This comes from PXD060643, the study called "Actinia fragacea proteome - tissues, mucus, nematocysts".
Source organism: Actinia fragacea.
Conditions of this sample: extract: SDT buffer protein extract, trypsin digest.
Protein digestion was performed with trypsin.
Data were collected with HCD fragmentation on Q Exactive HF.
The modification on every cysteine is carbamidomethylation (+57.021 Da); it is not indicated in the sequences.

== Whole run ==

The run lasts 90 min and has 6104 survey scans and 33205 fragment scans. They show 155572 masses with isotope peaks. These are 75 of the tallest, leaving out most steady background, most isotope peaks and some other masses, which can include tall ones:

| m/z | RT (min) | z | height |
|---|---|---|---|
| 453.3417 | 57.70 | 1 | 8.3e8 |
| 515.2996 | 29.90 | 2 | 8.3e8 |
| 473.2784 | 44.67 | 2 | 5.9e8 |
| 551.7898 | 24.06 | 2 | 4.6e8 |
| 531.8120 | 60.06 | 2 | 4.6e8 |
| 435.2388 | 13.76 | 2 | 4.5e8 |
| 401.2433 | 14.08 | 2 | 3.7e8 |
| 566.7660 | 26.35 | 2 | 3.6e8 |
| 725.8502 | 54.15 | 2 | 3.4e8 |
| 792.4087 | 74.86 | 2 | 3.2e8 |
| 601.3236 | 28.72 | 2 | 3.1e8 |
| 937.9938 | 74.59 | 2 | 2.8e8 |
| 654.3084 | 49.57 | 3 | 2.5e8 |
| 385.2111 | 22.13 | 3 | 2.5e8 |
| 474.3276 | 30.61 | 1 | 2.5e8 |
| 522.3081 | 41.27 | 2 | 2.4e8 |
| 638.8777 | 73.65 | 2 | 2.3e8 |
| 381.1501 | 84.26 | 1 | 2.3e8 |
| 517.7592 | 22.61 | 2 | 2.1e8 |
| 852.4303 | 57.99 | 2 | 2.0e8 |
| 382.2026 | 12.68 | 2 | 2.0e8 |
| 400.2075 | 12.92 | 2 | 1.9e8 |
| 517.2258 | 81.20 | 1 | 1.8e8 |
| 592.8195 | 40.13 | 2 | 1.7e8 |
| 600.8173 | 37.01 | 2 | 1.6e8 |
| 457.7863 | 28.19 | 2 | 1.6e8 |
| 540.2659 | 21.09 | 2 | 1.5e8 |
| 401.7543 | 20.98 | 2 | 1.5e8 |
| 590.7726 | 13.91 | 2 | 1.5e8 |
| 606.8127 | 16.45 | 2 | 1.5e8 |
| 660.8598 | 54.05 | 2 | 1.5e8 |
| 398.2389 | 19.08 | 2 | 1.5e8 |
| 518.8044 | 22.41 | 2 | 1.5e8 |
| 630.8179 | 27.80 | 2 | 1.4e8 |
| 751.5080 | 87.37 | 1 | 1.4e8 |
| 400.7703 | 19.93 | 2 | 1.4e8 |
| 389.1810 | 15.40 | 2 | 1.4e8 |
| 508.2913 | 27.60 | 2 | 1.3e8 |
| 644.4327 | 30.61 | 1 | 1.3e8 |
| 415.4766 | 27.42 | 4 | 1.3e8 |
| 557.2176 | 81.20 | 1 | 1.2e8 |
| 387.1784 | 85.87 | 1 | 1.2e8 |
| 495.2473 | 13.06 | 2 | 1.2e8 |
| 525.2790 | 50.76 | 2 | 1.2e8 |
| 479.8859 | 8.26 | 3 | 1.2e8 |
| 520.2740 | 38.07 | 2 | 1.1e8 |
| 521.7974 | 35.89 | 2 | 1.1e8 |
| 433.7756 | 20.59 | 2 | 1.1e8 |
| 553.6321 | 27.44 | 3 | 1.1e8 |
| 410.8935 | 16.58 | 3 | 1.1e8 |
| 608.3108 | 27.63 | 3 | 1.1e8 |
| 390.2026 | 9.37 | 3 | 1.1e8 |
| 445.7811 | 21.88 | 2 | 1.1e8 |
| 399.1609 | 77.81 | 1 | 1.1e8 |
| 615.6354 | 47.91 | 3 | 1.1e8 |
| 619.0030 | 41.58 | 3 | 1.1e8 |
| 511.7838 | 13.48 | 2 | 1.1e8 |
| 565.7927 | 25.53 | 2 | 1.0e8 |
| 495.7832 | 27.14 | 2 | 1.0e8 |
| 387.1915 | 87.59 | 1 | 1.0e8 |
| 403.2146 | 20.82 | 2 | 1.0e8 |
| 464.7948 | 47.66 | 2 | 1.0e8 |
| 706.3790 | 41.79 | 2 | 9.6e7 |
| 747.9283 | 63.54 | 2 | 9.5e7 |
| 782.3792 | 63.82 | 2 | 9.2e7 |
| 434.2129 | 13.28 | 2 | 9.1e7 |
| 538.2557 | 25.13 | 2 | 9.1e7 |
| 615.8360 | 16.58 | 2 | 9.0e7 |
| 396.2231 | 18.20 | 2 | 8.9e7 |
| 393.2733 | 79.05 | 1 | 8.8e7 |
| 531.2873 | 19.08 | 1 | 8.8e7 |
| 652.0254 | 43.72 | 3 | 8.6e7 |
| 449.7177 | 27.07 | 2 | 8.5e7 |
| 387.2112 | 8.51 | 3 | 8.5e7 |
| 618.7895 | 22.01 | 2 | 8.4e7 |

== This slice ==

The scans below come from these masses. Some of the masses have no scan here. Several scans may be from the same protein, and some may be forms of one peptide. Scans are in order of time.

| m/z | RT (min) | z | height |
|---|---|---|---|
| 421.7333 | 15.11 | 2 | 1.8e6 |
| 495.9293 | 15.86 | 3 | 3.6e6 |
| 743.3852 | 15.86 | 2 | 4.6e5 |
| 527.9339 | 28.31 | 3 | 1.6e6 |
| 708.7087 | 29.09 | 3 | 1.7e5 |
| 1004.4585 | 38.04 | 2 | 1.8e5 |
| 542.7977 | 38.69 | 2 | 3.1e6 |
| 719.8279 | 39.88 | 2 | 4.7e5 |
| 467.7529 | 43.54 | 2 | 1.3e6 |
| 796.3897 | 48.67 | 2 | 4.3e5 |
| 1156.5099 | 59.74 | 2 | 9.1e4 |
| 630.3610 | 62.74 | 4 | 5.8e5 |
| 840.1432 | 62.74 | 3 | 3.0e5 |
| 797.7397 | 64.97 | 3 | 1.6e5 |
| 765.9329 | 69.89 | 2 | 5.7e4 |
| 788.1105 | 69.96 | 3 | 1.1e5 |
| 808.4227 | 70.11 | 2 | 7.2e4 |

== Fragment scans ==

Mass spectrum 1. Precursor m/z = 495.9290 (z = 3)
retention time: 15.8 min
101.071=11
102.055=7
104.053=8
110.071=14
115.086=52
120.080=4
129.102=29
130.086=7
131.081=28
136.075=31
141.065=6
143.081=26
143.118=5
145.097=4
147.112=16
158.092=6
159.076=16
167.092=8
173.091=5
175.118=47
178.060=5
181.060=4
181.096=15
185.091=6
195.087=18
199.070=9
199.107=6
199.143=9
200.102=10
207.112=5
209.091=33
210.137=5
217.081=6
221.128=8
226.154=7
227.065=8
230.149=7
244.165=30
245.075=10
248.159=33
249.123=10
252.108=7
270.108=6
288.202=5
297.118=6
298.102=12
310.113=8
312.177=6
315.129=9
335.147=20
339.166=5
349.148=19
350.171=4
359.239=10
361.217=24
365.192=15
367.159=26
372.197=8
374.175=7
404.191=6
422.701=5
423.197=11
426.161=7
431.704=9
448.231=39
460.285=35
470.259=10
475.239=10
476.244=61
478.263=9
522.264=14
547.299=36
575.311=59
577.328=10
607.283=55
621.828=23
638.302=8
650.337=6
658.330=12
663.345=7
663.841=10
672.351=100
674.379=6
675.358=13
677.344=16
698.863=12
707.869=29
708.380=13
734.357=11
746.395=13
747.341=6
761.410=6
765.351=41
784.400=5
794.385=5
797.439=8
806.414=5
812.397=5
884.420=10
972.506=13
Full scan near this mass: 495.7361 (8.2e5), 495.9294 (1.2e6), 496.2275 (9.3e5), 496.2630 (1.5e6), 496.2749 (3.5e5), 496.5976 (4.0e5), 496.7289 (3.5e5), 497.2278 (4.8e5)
Peaks accounted for: 175.118 (y1), 288.202 (y2), 359.239 (y3), 460.285 (y4), 575.311 (y5), 674.379 (y6), 761.410 (y7), 972.506 (y9), 621.828 (y11^2), 672.351 (y12^2), 707.869 (y13^2), 143.081 (b2), 812.397 (b8), 158.092 (y1-17), 663.345 (y12-18^2), 663.841 (y12-17^2), 698.863 (y13-18^2), 249.123 (b5-17^2), 794.385 (b8-18), 115.086 (a2), 784.400 (a8), 372.197 (internal TNR)
Plausible peptides:
* AATNRPNSVDTALR	99%
Protein: vesicle-fusing ATPase (LOC116302752, A0A6P8IMB3, Actinia tenebrosa)

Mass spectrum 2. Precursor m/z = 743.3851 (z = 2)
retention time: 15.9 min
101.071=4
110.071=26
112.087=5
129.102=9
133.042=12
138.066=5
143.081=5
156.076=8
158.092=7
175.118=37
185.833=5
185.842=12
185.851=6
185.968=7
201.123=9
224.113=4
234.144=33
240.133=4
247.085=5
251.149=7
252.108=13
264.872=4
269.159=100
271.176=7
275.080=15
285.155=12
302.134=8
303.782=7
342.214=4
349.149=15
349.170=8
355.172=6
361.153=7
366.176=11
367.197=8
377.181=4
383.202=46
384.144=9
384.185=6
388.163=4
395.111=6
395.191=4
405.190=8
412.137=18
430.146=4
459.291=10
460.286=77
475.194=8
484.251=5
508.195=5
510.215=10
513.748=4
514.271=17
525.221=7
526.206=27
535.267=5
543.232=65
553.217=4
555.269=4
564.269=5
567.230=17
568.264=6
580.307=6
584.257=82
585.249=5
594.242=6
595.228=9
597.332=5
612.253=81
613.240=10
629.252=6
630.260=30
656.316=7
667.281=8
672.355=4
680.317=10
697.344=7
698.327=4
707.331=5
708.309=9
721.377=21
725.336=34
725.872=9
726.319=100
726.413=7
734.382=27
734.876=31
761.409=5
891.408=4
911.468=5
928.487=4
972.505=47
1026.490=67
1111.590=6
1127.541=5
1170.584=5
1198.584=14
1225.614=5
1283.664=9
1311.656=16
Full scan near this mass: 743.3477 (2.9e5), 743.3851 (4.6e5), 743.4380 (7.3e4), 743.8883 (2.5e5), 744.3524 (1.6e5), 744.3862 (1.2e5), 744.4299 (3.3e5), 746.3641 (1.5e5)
Same neutral mass as scan 1, in a different charge state and at about the same time. Recurring here: scan 1's b2, y1, y4, y7, y9 and y12^2.
Peaks accounted for: 175.118 (y1), 460.286 (y4), 761.409 (y7), 972.505 (y9), 672.355 (y12^2), 143.081 (b2), 514.271 (b5), 911.468 (b9), 1026.490 (b10), 513.748 (b10^2), 1127.541 (b11), 564.269 (b11^2), 1198.584 (b12), 1311.656 (b13), 158.092 (y1-17), 271.176 (y2-17), 342.214 (y3-17), 1111.590 (y10-17), 1225.614 (y11-17), 555.269 (b11-18^2), 1170.584 (a12), 1283.664 (a13), 734.382 (precursor-18^2), 734.876 (precursor-17^2), 302.134 (internal SVD), 112.087 (R-17 immonium)
Plausible peptides:
* AATNRPNSVDTALR	90%
Protein: vesicle-fusing ATPase (LOC116302752, A0A6P8IMB3, Actinia tenebrosa)

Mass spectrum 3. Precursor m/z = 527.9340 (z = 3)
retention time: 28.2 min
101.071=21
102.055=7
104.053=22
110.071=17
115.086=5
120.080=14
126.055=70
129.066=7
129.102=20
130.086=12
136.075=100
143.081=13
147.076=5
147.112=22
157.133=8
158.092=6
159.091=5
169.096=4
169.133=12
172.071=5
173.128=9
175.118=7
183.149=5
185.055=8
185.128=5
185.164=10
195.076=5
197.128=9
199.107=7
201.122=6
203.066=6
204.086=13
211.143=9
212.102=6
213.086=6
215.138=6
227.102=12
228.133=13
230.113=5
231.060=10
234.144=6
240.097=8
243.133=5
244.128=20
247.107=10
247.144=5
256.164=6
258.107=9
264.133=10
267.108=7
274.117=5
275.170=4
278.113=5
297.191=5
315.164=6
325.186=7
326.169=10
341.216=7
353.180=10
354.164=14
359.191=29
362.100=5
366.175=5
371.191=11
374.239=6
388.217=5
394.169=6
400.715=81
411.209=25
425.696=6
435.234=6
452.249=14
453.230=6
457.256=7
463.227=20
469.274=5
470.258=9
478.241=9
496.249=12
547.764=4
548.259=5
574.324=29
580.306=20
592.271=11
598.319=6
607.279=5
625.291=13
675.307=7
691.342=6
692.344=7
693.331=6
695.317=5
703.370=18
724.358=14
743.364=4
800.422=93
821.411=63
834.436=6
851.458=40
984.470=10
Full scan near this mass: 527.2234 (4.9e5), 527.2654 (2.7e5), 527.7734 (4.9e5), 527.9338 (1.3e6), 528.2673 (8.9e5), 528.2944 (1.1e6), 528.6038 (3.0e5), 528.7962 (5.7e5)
Peaks accounted for: 147.112 (y1), 359.191 (y3), 496.249 (y4), 625.291 (y5), 724.358 (y6), 821.411 (y7), 411.209 (y7^2), 984.470 (y8), 258.107 (b2), 371.191 (b3), 470.258 (b4), 598.319 (b5), 129.102 (y1-18), 130.086 (y1-17), 244.128 (y2-18), 478.241 (y4-18), 607.279 (y5-18), 547.764 (y9-18^2), 548.259 (y9-17^2), 240.097 (b2-18), 353.180 (b3-18), 354.164 (b3-17), 452.249 (b4-18), 453.230 (b4-17), 580.306 (b5-18), 743.364 (b6-18), 101.071 (a1), 230.113 (a2), 326.169 (internal PVE), 341.216 (internal LVQ), 366.175 (internal VEH), 463.227 (internal PVEH), 675.307 (internal PVEHPD), 102.055 (E immonium), 110.071 (H immonium), 136.075 (Y immonium)
Plausible peptides:
* QELVQYPVEHPDK	99%
Protein: vesicle-fusing ATPase (LOC116302752, A0A6P8IMB3, Actinia tenebrosa)

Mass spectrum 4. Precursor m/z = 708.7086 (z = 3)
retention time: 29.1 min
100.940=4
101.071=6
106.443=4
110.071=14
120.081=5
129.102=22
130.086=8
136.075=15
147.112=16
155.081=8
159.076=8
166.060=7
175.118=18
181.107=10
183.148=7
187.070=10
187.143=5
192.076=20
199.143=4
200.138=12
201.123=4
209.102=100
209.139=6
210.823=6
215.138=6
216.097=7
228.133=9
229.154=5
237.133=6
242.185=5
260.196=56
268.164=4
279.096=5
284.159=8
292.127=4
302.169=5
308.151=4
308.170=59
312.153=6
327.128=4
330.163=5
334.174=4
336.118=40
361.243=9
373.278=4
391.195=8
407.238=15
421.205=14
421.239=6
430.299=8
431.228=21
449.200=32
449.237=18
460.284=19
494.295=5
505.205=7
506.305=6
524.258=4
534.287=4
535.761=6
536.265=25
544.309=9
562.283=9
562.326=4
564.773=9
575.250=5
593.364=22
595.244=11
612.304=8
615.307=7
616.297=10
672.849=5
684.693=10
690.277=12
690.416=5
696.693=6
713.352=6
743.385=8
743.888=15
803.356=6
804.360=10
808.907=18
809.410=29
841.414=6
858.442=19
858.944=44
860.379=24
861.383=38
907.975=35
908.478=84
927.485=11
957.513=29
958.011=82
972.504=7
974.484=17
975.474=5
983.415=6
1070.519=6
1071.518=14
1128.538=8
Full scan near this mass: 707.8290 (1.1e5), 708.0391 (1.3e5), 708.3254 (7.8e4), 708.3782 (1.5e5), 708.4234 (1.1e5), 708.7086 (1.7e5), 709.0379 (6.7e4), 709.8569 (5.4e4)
Peaks accounted for: 175.118 (y1), 460.284 (y4), 972.504 (y9), 743.385 (y14^2), 808.907 (y15^2), 858.442 (y16^2), 907.975 (y17^2), 957.513 (y18^2), 209.102 (b2), 308.170 (b3), 407.238 (b4), 506.305 (b5), 181.107 (a2), 110.071 (H immonium), 743.888 (y14^2 isotope), 809.410 (y15^2 isotope), 858.944 (y16^2 isotope), 908.478 (y17^2 isotope), 958.011 (y18^2 isotope)
Plausible peptides:
* AHVVVMAATNRPNSVDTALR via the M+2 peak	85%
Protein: vesicle-fusing ATPase (LOC116302752, A0A6P8IMB3, Actinia tenebrosa)

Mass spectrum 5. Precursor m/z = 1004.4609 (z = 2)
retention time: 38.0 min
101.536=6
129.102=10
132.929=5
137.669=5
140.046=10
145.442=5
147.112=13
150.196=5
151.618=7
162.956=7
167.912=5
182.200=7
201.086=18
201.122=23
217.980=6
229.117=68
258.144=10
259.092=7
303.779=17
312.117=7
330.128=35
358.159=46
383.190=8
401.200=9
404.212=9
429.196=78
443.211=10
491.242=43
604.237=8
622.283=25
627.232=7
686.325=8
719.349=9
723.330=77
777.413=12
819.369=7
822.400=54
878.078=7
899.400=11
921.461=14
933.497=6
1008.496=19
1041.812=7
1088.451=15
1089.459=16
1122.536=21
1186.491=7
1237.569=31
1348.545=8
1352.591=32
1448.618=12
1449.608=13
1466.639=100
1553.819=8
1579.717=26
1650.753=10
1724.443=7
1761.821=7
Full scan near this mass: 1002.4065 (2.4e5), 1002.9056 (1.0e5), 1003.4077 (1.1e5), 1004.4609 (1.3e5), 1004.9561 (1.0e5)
Peaks accounted for: 147.112 (y1), 404.212 (y3), 491.242 (y4), 622.283 (y5), 723.330 (y6), 822.400 (y7), 921.461 (y8), 1008.496 (y9), 1122.536 (y10), 1237.569 (y11), 1352.591 (y12), 1466.639 (y13), 1579.717 (y14), 1650.753 (y15), 229.117 (b2), 358.159 (b3), 429.196 (b4), 129.102 (y1-18), 258.144 (y2-18), 1448.618 (y13-18), 1449.608 (y13-17), 201.122 (a2), 401.200 (a4), 201.086 (internal EA), 259.092 (internal EE), 312.117 (internal EEA-18), 330.128 (internal EEA), 443.211 (internal EEAI)
Plausible peptides:
* VEEAINDDNSVVTMSQEK	99%
Protein: vesicle-fusing ATPase (LOC116302752, A0A6P8IMB3, Actinia tenebrosa)

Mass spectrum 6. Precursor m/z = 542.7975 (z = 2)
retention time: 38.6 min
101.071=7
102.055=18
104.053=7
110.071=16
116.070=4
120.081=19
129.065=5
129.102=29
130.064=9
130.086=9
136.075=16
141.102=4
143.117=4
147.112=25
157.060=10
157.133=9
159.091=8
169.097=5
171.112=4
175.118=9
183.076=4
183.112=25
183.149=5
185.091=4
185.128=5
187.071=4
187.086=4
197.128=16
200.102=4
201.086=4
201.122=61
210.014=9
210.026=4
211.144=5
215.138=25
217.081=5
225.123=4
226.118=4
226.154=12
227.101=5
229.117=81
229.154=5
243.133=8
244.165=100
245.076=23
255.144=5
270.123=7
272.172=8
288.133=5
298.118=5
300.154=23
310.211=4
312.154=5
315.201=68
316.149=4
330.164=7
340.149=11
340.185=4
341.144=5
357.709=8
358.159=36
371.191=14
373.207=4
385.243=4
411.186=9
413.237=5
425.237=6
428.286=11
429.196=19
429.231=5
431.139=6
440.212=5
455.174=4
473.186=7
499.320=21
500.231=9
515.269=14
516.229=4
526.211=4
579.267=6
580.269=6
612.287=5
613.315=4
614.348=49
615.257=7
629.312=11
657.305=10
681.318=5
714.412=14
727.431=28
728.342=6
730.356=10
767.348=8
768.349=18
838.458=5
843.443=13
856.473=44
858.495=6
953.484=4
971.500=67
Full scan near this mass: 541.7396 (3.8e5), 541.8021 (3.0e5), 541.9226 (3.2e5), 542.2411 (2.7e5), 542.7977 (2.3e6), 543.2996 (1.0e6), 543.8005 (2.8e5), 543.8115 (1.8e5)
Peaks accounted for: 147.112 (y1), 244.165 (y2), 315.201 (y3), 428.286 (y4), 499.320 (y5), 614.348 (y6), 727.431 (y7), 856.473 (y8), 971.500 (y9), 229.117 (b2), 358.159 (b3), 657.305 (b6), 129.102 (y1-18), 130.086 (y1-17), 226.154 (y2-18), 838.458 (y8-18), 953.484 (y9-18), 340.149 (b3-18), 201.122 (a2), 330.164 (a3), 629.312 (a6), 141.102 (internal AP-28), 157.133 (internal AI-28), 169.097 (internal AP), 185.128 (internal AI), 187.071 (internal DA), 215.138 (internal EI-28), 217.081 (internal DE-28), 225.123 (internal EI-18), 243.133 (internal EI), 245.076 (internal DE), 300.154 (internal IDA), 371.191 (internal DAIA), 413.237 (internal IDAI), 429.196 (internal EIDA), 473.186 (internal DEID), 102.055 (E immonium)
Plausible peptides:
* IDEIDAIAPK	99%
Protein: vesicle-fusing ATPase (LOC116302752, A0A6P8IMB3, Actinia tenebrosa)

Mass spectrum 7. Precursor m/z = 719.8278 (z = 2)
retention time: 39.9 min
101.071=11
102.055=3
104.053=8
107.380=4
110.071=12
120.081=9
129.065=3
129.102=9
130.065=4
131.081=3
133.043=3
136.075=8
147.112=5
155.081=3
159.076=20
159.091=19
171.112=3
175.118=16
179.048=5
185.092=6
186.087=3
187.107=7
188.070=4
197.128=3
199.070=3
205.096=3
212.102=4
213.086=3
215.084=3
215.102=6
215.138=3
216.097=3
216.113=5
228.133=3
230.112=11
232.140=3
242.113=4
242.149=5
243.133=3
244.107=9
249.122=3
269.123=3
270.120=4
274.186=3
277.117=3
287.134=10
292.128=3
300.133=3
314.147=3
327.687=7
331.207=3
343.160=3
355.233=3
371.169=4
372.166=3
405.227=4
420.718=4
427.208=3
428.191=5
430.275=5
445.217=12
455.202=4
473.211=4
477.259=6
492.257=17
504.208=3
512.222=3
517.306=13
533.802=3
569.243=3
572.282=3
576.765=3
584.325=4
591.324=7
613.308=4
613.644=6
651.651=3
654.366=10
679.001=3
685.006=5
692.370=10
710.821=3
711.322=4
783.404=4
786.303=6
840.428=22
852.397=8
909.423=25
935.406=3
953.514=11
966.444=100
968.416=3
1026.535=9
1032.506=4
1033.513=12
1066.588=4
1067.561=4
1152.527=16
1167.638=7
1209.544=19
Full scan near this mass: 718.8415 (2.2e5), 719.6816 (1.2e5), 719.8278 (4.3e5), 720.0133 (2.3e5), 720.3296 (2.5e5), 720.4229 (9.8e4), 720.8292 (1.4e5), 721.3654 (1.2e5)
Peaks accounted for: 175.118 (y1), 274.186 (y2), 405.227 (y3), 492.257 (y4), 591.324 (y5), 692.370 (y6), 852.397 (y7), 909.423 (y8), 966.444 (y9), 1152.527 (y10), 576.765 (y10^2), 1209.544 (y11), 159.076 (b2), 230.112 (b3), 287.134 (b4), 473.211 (b5), 212.102 (b3-18), 269.123 (b4-18), 455.202 (b5-18), 512.222 (b6-18), 569.243 (b7-18), 131.081 (a2), 445.217 (a5), 710.821 (precursor-18^2), 711.322 (precursor-17^2), 101.071 (internal GA-28), 129.065 (internal GA), 186.087 (internal GAG), 187.107 (internal VS), 216.113 (internal GW-28), 244.107 (internal GW), 372.166 (internal GAGW), 104.053 (M immonium), 133.043 (C(cam) immonium), 159.091 (W immonium)
Plausible peptides:
* TGAGWGGCTVSMVR	99%
Protein: N-acetylgalactosamine kinase-like (LOC116295842, A0A6P8HWA6, Actinia tenebrosa)

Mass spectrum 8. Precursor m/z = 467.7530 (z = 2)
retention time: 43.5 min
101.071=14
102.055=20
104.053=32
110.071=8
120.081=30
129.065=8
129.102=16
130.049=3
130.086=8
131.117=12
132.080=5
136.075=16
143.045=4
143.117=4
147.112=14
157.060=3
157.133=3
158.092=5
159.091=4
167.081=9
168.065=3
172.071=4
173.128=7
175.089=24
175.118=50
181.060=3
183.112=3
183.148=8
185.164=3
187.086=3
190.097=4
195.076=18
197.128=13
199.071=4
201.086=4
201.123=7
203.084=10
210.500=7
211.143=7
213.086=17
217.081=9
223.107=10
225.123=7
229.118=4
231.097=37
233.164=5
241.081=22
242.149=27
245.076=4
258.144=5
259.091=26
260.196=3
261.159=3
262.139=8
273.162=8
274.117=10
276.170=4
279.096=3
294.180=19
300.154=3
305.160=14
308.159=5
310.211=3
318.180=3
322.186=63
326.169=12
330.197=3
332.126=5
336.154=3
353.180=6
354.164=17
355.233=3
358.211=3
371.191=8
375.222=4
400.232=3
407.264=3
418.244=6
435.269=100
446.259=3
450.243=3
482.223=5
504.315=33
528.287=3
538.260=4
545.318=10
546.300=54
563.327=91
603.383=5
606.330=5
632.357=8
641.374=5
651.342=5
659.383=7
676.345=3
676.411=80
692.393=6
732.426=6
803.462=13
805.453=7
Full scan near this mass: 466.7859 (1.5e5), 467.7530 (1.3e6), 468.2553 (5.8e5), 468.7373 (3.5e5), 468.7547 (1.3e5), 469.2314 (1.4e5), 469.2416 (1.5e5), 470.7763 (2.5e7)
Peaks accounted for: 175.118 (y1), 322.186 (y2), 435.269 (y3), 563.327 (y4), 676.411 (y5), 805.453 (y6), 259.091 (b2), 158.092 (y1-17), 305.160 (y2-17), 418.244 (y3-17), 545.318 (y4-18), 546.300 (y4-17), 659.383 (y5-17), 330.197 (y5-17^2), 241.081 (b2-18), 354.164 (b3-18), 482.223 (b4-18), 102.055 (a1), 231.097 (a2), 233.164 (internal LF-28), 242.149 (internal LQ), 261.159 (internal LF), 353.180 (internal ELQ-18), 355.233 (internal LQL), 371.191 (internal ELQ), 101.071 (Q immonium), 120.081 (F immonium)
Plausible peptides:
* EELQLFR	99%
Protein: vesicle-fusing ATPase (LOC116302752, A0A6P8IMB3, Actinia tenebrosa)

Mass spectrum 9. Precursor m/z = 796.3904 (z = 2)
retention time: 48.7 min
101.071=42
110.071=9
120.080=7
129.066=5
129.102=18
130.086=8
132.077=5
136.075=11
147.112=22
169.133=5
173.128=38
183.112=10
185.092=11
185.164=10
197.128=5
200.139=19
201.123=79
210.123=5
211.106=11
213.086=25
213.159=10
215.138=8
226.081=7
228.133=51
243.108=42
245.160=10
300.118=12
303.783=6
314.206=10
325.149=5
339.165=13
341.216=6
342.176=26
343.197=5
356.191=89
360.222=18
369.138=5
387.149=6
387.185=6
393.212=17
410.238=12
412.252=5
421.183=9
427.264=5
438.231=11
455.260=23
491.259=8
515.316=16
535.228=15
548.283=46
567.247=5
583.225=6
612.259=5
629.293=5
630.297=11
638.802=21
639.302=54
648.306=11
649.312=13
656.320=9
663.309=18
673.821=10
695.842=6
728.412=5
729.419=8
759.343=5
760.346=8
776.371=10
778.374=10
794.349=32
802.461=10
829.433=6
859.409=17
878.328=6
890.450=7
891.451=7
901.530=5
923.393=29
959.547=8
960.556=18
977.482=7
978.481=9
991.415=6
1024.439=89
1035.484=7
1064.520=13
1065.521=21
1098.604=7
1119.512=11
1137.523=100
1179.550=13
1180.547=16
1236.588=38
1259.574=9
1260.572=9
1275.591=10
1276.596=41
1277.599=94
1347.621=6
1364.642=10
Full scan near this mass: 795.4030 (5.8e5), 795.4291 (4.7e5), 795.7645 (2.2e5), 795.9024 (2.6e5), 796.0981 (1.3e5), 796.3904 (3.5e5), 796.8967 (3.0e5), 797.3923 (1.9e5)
Peaks accounted for: 147.112 (y1), 360.222 (y3), 491.259 (y4), 548.283 (y5), 663.309 (y6), 794.349 (y7), 923.393 (y8), 1024.439 (y9), 1137.523 (y10), 1236.588 (y11), 1364.642 (y12), 228.133 (b2), 356.191 (b3), 455.260 (b4), 129.102 (y1-18), 130.086 (y1-17), 343.197 (y3-17), 1119.512 (y10-18), 1347.621 (y12-17), 673.821 (y12-18^2), 210.123 (b2-18), 211.106 (b2-17), 339.165 (b3-17), 438.231 (b4-17), 200.139 (a2), 427.264 (a4), 314.206 (internal VLT), 341.216 (internal QVL), 342.176 (internal NQV), 101.071 (Q immonium)
Plausible peptides:
* INQVLTEMDGMNVK	99%
Protein: vesicle-fusing ATPase (LOC116302752, A0A6P8IMB3, Actinia tenebrosa)

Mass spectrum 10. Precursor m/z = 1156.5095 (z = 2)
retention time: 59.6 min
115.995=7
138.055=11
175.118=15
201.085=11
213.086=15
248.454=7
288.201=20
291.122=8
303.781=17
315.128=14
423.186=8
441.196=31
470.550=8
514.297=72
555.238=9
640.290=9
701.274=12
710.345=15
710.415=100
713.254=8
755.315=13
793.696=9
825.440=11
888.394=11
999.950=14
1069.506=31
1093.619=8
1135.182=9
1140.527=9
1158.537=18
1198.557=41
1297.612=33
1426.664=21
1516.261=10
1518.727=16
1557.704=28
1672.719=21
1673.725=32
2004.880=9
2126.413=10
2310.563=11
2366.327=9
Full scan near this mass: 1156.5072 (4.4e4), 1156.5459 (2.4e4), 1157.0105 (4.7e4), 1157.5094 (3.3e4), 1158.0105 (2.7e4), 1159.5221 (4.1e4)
Peaks accounted for: 175.118 (y1), 288.201 (y2), 514.297 (y4), 710.415 (y6), 825.440 (y7), 1069.506 (y9), 1198.557 (y10), 1297.612 (y11), 1426.664 (y12), 1557.704 (y13), 1672.719 (y14), 201.085 (b2), 315.128 (b3), 640.290 (b6), 755.315 (b7), 213.086 (internal PD), 441.196 (internal PDLD), 701.274 (internal PDLDME), 1673.725 (y14 isotope)
Plausible peptides:
* AENPDLDMEVEDEDPVPEIR	99%
Protein: vesicle-fusing ATPase (LOC116302752, A0A6P8IMB3, Actinia tenebrosa)

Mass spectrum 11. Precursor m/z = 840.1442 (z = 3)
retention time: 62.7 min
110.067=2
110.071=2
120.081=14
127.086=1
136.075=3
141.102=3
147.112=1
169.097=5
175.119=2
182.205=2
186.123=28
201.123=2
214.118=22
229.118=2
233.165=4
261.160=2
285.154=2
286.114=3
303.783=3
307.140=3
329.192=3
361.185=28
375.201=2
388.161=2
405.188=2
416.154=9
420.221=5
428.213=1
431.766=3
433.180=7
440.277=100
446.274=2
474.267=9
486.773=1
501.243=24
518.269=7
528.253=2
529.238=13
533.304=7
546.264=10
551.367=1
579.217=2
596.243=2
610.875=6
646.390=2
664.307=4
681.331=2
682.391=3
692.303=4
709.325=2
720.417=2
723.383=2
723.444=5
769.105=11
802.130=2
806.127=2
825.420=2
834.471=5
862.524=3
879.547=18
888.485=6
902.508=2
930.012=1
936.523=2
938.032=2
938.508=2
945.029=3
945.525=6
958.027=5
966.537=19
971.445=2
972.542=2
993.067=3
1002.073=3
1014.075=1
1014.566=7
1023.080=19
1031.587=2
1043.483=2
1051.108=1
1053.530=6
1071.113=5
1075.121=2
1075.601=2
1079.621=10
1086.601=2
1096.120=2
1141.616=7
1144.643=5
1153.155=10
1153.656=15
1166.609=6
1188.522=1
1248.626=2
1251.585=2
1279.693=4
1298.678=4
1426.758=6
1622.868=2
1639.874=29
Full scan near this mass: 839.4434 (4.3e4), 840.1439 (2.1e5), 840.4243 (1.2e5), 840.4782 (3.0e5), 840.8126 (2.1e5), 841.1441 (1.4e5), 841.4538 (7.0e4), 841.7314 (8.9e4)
Peaks accounted for: 175.119 (y1), 329.192 (y3), 879.547 (y8), 440.277 (y8^2), 610.875 (y11^2), 902.508 (y16^2), 938.032 (y17^2), 966.537 (y18^2), 1023.080 (y19^2), 1079.621 (y20^2), 1153.155 (y21^2), 769.105 (y21^3), 802.130 (y22^3), 214.118 (b2), 361.185 (b3), 474.267 (b4), 1086.601 (b10), 1298.678 (b12), 1639.874 (b15), 862.524 (y8-17), 431.766 (y8-17^2), 958.027 (y18-17^2), 1014.075 (y19-18^2), 1014.566 (y19-17^2), 1071.113 (y20-17^2), 1144.643 (y21-17^2), 186.123 (a2), 446.274 (a4), 834.471 (precursor-17^3), 141.102 (internal PA-28), 169.097 (internal PA), 201.123 (internal DI-28), 229.118 (internal DI), 233.165 (internal FI-28), 261.160 (internal FI), 551.367 (internal PAILR), 120.081 (F immonium), 1153.656 (y21^2 isotope)
Plausible peptides:
* NVFIIGATNRPDIIDPAILRPGR	99%
Protein: vesicle-fusing ATPase (LOC116302752, A0A6P8IMB3, Actinia tenebrosa)

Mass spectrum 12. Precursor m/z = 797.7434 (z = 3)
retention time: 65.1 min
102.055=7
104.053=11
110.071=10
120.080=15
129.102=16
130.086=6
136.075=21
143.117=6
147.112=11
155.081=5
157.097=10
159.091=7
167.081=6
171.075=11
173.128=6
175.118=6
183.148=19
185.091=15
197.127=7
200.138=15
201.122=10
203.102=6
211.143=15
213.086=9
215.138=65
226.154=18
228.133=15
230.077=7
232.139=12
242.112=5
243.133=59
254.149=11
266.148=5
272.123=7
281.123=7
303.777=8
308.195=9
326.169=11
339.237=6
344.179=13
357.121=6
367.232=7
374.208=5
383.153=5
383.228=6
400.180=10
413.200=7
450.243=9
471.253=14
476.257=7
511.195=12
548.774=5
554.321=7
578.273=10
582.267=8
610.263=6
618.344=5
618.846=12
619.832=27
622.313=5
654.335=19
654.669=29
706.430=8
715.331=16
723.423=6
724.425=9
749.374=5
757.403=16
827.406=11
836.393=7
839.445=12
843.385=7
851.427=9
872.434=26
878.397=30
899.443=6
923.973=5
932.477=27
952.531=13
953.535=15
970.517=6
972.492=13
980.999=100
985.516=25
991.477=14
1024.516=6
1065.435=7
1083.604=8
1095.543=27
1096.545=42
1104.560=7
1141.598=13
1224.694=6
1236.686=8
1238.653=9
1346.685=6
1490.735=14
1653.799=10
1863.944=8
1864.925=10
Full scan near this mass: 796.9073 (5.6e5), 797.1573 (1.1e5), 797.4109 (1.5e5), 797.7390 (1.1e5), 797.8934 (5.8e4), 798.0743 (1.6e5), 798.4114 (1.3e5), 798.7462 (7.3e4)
Peaks accounted for: 147.112 (y1), 578.273 (y5), 715.331 (y6), 878.397 (y7), 991.477 (y8), 1104.560 (y9), 1346.685 (y11), 1490.735 (y13), 1653.799 (y14), 827.406 (y14^2), 1863.944 (y16), 932.477 (y16^2), 980.999 (y17^2), 1024.516 (y18^2), 243.133 (b2), 344.179 (b3), 129.102 (y1-18), 130.086 (y1-17), 281.123 (y5-17^2), 972.492 (y17-17^2), 326.169 (b3-18), 413.200 (b4-18), 215.138 (a2), 308.195 (internal PPL), 374.208 (internal PLY), 102.055 (E immonium), 110.071 (H immonium), 136.075 (Y immonium)
Plausible peptides:
* LETSPPLYGSLELIYHNSTEK	90%
Protein: N-acetylgalactosamine kinase-like (LOC116295842, A0A6P8HWA6, Actinia tenebrosa)

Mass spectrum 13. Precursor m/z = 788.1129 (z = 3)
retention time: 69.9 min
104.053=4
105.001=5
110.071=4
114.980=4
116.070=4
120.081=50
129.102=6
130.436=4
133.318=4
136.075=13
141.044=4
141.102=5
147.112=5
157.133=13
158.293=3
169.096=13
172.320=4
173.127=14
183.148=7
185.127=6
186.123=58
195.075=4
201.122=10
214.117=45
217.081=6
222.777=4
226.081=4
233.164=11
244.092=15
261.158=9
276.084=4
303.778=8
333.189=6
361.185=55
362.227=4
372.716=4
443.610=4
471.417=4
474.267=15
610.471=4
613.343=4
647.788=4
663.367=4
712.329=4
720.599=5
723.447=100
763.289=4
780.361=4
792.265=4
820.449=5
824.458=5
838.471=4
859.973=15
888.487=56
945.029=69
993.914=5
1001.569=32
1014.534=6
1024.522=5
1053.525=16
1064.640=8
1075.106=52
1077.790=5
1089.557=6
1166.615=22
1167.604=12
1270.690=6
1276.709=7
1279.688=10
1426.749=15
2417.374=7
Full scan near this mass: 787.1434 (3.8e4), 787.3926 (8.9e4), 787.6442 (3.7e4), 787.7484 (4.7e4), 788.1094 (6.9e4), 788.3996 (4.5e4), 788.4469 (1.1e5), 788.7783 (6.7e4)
Against scan 11, this peptide measures about 156.09 Da lighter. Recurring here: that scan's b2, b3 and b4. Moved by the same mass, divided by the ion's charge: scan 11's y8 to 723.447 (y7 here), y8^2 to 362.227 (y7^2 here), y16^2 to 824.458 (y15^2 here), y17^2 to 859.973 (y16^2 here), y18^2 to 888.487 (y17^2 here).
Peaks accounted for: 723.447 (y7), 362.227 (y7^2), 838.471 (y8), 1064.640 (y10), 1276.709 (y12), 824.458 (y15^2), 859.973 (y16^2), 888.487 (y17^2), 945.029 (y18^2), 1001.569 (y19^2), 1075.106 (y20^2), 214.117 (b2), 361.185 (b3), 474.267 (b4), 1166.615 (b11-17), 186.123 (a2), 333.189 (a3), 141.102 (internal PA-28), 157.133 (internal AI-28), 169.096 (internal PA), 185.127 (internal AI), 233.164 (internal FI-28), 261.158 (internal FI), 120.081 (F immonium)
Plausible peptides:
* NVFIIGATNRPDIIDPAILRPG	90%
Protein: vesicle-fusing ATPase (LOC116302752, A0A6P8IMB3, Actinia tenebrosa)

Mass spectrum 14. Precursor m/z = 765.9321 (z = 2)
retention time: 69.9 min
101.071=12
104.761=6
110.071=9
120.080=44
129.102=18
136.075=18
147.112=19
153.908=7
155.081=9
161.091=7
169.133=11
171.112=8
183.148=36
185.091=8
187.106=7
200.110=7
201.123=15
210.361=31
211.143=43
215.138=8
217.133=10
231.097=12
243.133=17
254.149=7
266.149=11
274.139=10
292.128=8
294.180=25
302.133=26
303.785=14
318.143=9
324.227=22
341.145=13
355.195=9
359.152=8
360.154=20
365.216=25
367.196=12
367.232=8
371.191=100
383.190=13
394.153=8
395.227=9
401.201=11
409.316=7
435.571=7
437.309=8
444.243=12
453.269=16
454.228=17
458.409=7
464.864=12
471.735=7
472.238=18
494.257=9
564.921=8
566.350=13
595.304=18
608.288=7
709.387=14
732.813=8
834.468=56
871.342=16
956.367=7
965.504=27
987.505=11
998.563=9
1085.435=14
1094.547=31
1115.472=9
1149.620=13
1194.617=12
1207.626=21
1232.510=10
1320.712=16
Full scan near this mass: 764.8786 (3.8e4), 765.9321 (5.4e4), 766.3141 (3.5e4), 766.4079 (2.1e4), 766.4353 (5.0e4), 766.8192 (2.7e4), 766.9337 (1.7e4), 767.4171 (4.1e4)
Peaks accounted for: 147.112 (y1), 367.196 (y3), 834.468 (y8), 965.504 (y9), 1094.547 (y10), 1207.626 (y11), 1320.712 (y12), 709.387 (y13^2), 211.143 (b2), 324.227 (b3), 437.309 (b4), 566.350 (b5), 129.102 (y1-18), 183.148 (a2), 409.316 (a4), 254.149 (internal PGV), 355.195 (internal PGVT), 453.269 (internal PLIE), 136.075 (Y immonium)
Plausible peptides:
* IPLIEMPGVTIGYK	99%
Protein: AP-5 complex subunit mu-1 (LOC116302816, A0A6P8IM35, Actinia tenebrosa)

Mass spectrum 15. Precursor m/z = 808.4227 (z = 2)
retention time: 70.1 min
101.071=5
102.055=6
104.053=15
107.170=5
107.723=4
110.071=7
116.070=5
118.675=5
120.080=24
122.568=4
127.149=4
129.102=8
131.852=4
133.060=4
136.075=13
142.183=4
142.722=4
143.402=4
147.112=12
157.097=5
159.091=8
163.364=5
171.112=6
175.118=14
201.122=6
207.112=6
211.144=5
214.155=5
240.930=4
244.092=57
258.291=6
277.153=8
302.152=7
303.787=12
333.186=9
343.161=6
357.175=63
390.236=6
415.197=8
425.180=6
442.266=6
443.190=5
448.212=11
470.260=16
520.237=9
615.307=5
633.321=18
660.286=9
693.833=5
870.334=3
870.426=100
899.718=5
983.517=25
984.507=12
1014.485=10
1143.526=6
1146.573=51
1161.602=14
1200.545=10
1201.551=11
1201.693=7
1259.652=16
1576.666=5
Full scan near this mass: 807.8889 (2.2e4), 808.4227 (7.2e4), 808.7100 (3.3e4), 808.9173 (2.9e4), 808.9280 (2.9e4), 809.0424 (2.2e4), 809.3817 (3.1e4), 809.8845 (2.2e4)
Peaks accounted for: 175.118 (y1), 333.186 (y3), 448.212 (y4), 660.286 (y6), 870.426 (y8), 983.517 (y9), 1146.573 (y10), 1259.652 (y11), 244.092 (b2), 357.175 (b3), 470.260 (b4), 633.321 (b5), 615.307 (b5-18), 442.266 (a4), 211.144 (internal IP), 277.153 (internal IY), 390.236 (internal LIY), 101.071 (Q immonium), 136.075 (Y immonium)
Plausible peptides:
* DQLIYIPLPDDASR	99%
Protein: vesicle-fusing ATPase (LOC116302752, A0A6P8IMB3, Actinia tenebrosa)

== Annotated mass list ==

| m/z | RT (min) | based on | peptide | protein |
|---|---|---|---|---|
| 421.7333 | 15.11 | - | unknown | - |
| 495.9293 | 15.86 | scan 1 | AATNRPNSVDTALR | vesicle-fusing ATPase (A0A6P8IMB3) |
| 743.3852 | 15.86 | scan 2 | AATNRPNSVDTALR | vesicle-fusing ATPase (A0A6P8IMB3) |
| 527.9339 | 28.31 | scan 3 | QELVQYPVEHPDK | vesicle-fusing ATPase (A0A6P8IMB3) |
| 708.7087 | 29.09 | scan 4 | AHVVVMAATNRPNSVDTALR via the M+2 peak | vesicle-fusing ATPase (A0A6P8IMB3) |
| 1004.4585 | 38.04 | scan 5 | VEEAINDDNSVVTMSQEK | vesicle-fusing ATPase (A0A6P8IMB3) |
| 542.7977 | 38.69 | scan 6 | IDEIDAIAPK | vesicle-fusing ATPase (A0A6P8IMB3) |
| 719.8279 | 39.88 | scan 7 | TGAGWGGCTVSMVR | N-acetylgalactosamine kinase-like (A0A6P8HWA6) |
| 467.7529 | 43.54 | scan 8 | EELQLFR | vesicle-fusing ATPase (A0A6P8IMB3) |
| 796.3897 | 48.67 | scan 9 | INQVLTEMDGMNVK | vesicle-fusing ATPase (A0A6P8IMB3) |
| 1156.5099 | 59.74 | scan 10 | AENPDLDMEVEDEDPVPEIR | vesicle-fusing ATPase (A0A6P8IMB3) |
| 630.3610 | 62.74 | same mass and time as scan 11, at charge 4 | NVFIIGATNRPDIIDPAILRPGR | vesicle-fusing ATPase (A0A6P8IMB3) |
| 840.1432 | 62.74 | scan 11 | NVFIIGATNRPDIIDPAILRPGR | vesicle-fusing ATPase (A0A6P8IMB3) |
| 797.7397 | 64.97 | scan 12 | LETSPPLYGSLELIYHNSTEK | N-acetylgalactosamine kinase-like (A0A6P8HWA6) |
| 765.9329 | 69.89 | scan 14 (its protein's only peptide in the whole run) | IPLIEMPGVTIGYK | AP-5 complex subunit mu-1 (A0A6P8IM35) (rests on one peptide) |
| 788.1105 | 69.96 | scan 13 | NVFIIGATNRPDIIDPAILRPG | vesicle-fusing ATPase (A0A6P8IMB3) |
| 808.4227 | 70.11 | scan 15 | DQLIYIPLPDDASR | vesicle-fusing ATPase (A0A6P8IMB3) |

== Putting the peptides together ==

- Scans 1, 2, 3, 4, 5, 6, 8, 9, 10, 11, 13 and 15: 11 peptides of vesicle-fusing ATPase (LOC116302752, A0A6P8IMB3, Actinia tenebrosa). These scans cover residues 23-40, 42-48, 298-307, 334-353, 485-497, 596-609, 611-633, 635-648 and 709-728 of its 806 residues.
- Scans 7 and 12: 2 peptides of N-acetylgalactosamine kinase-like (LOC116295842, A0A6P8HWA6, Actinia tenebrosa). These scans cover residues 14-34 and 422-435 of its 479 residues.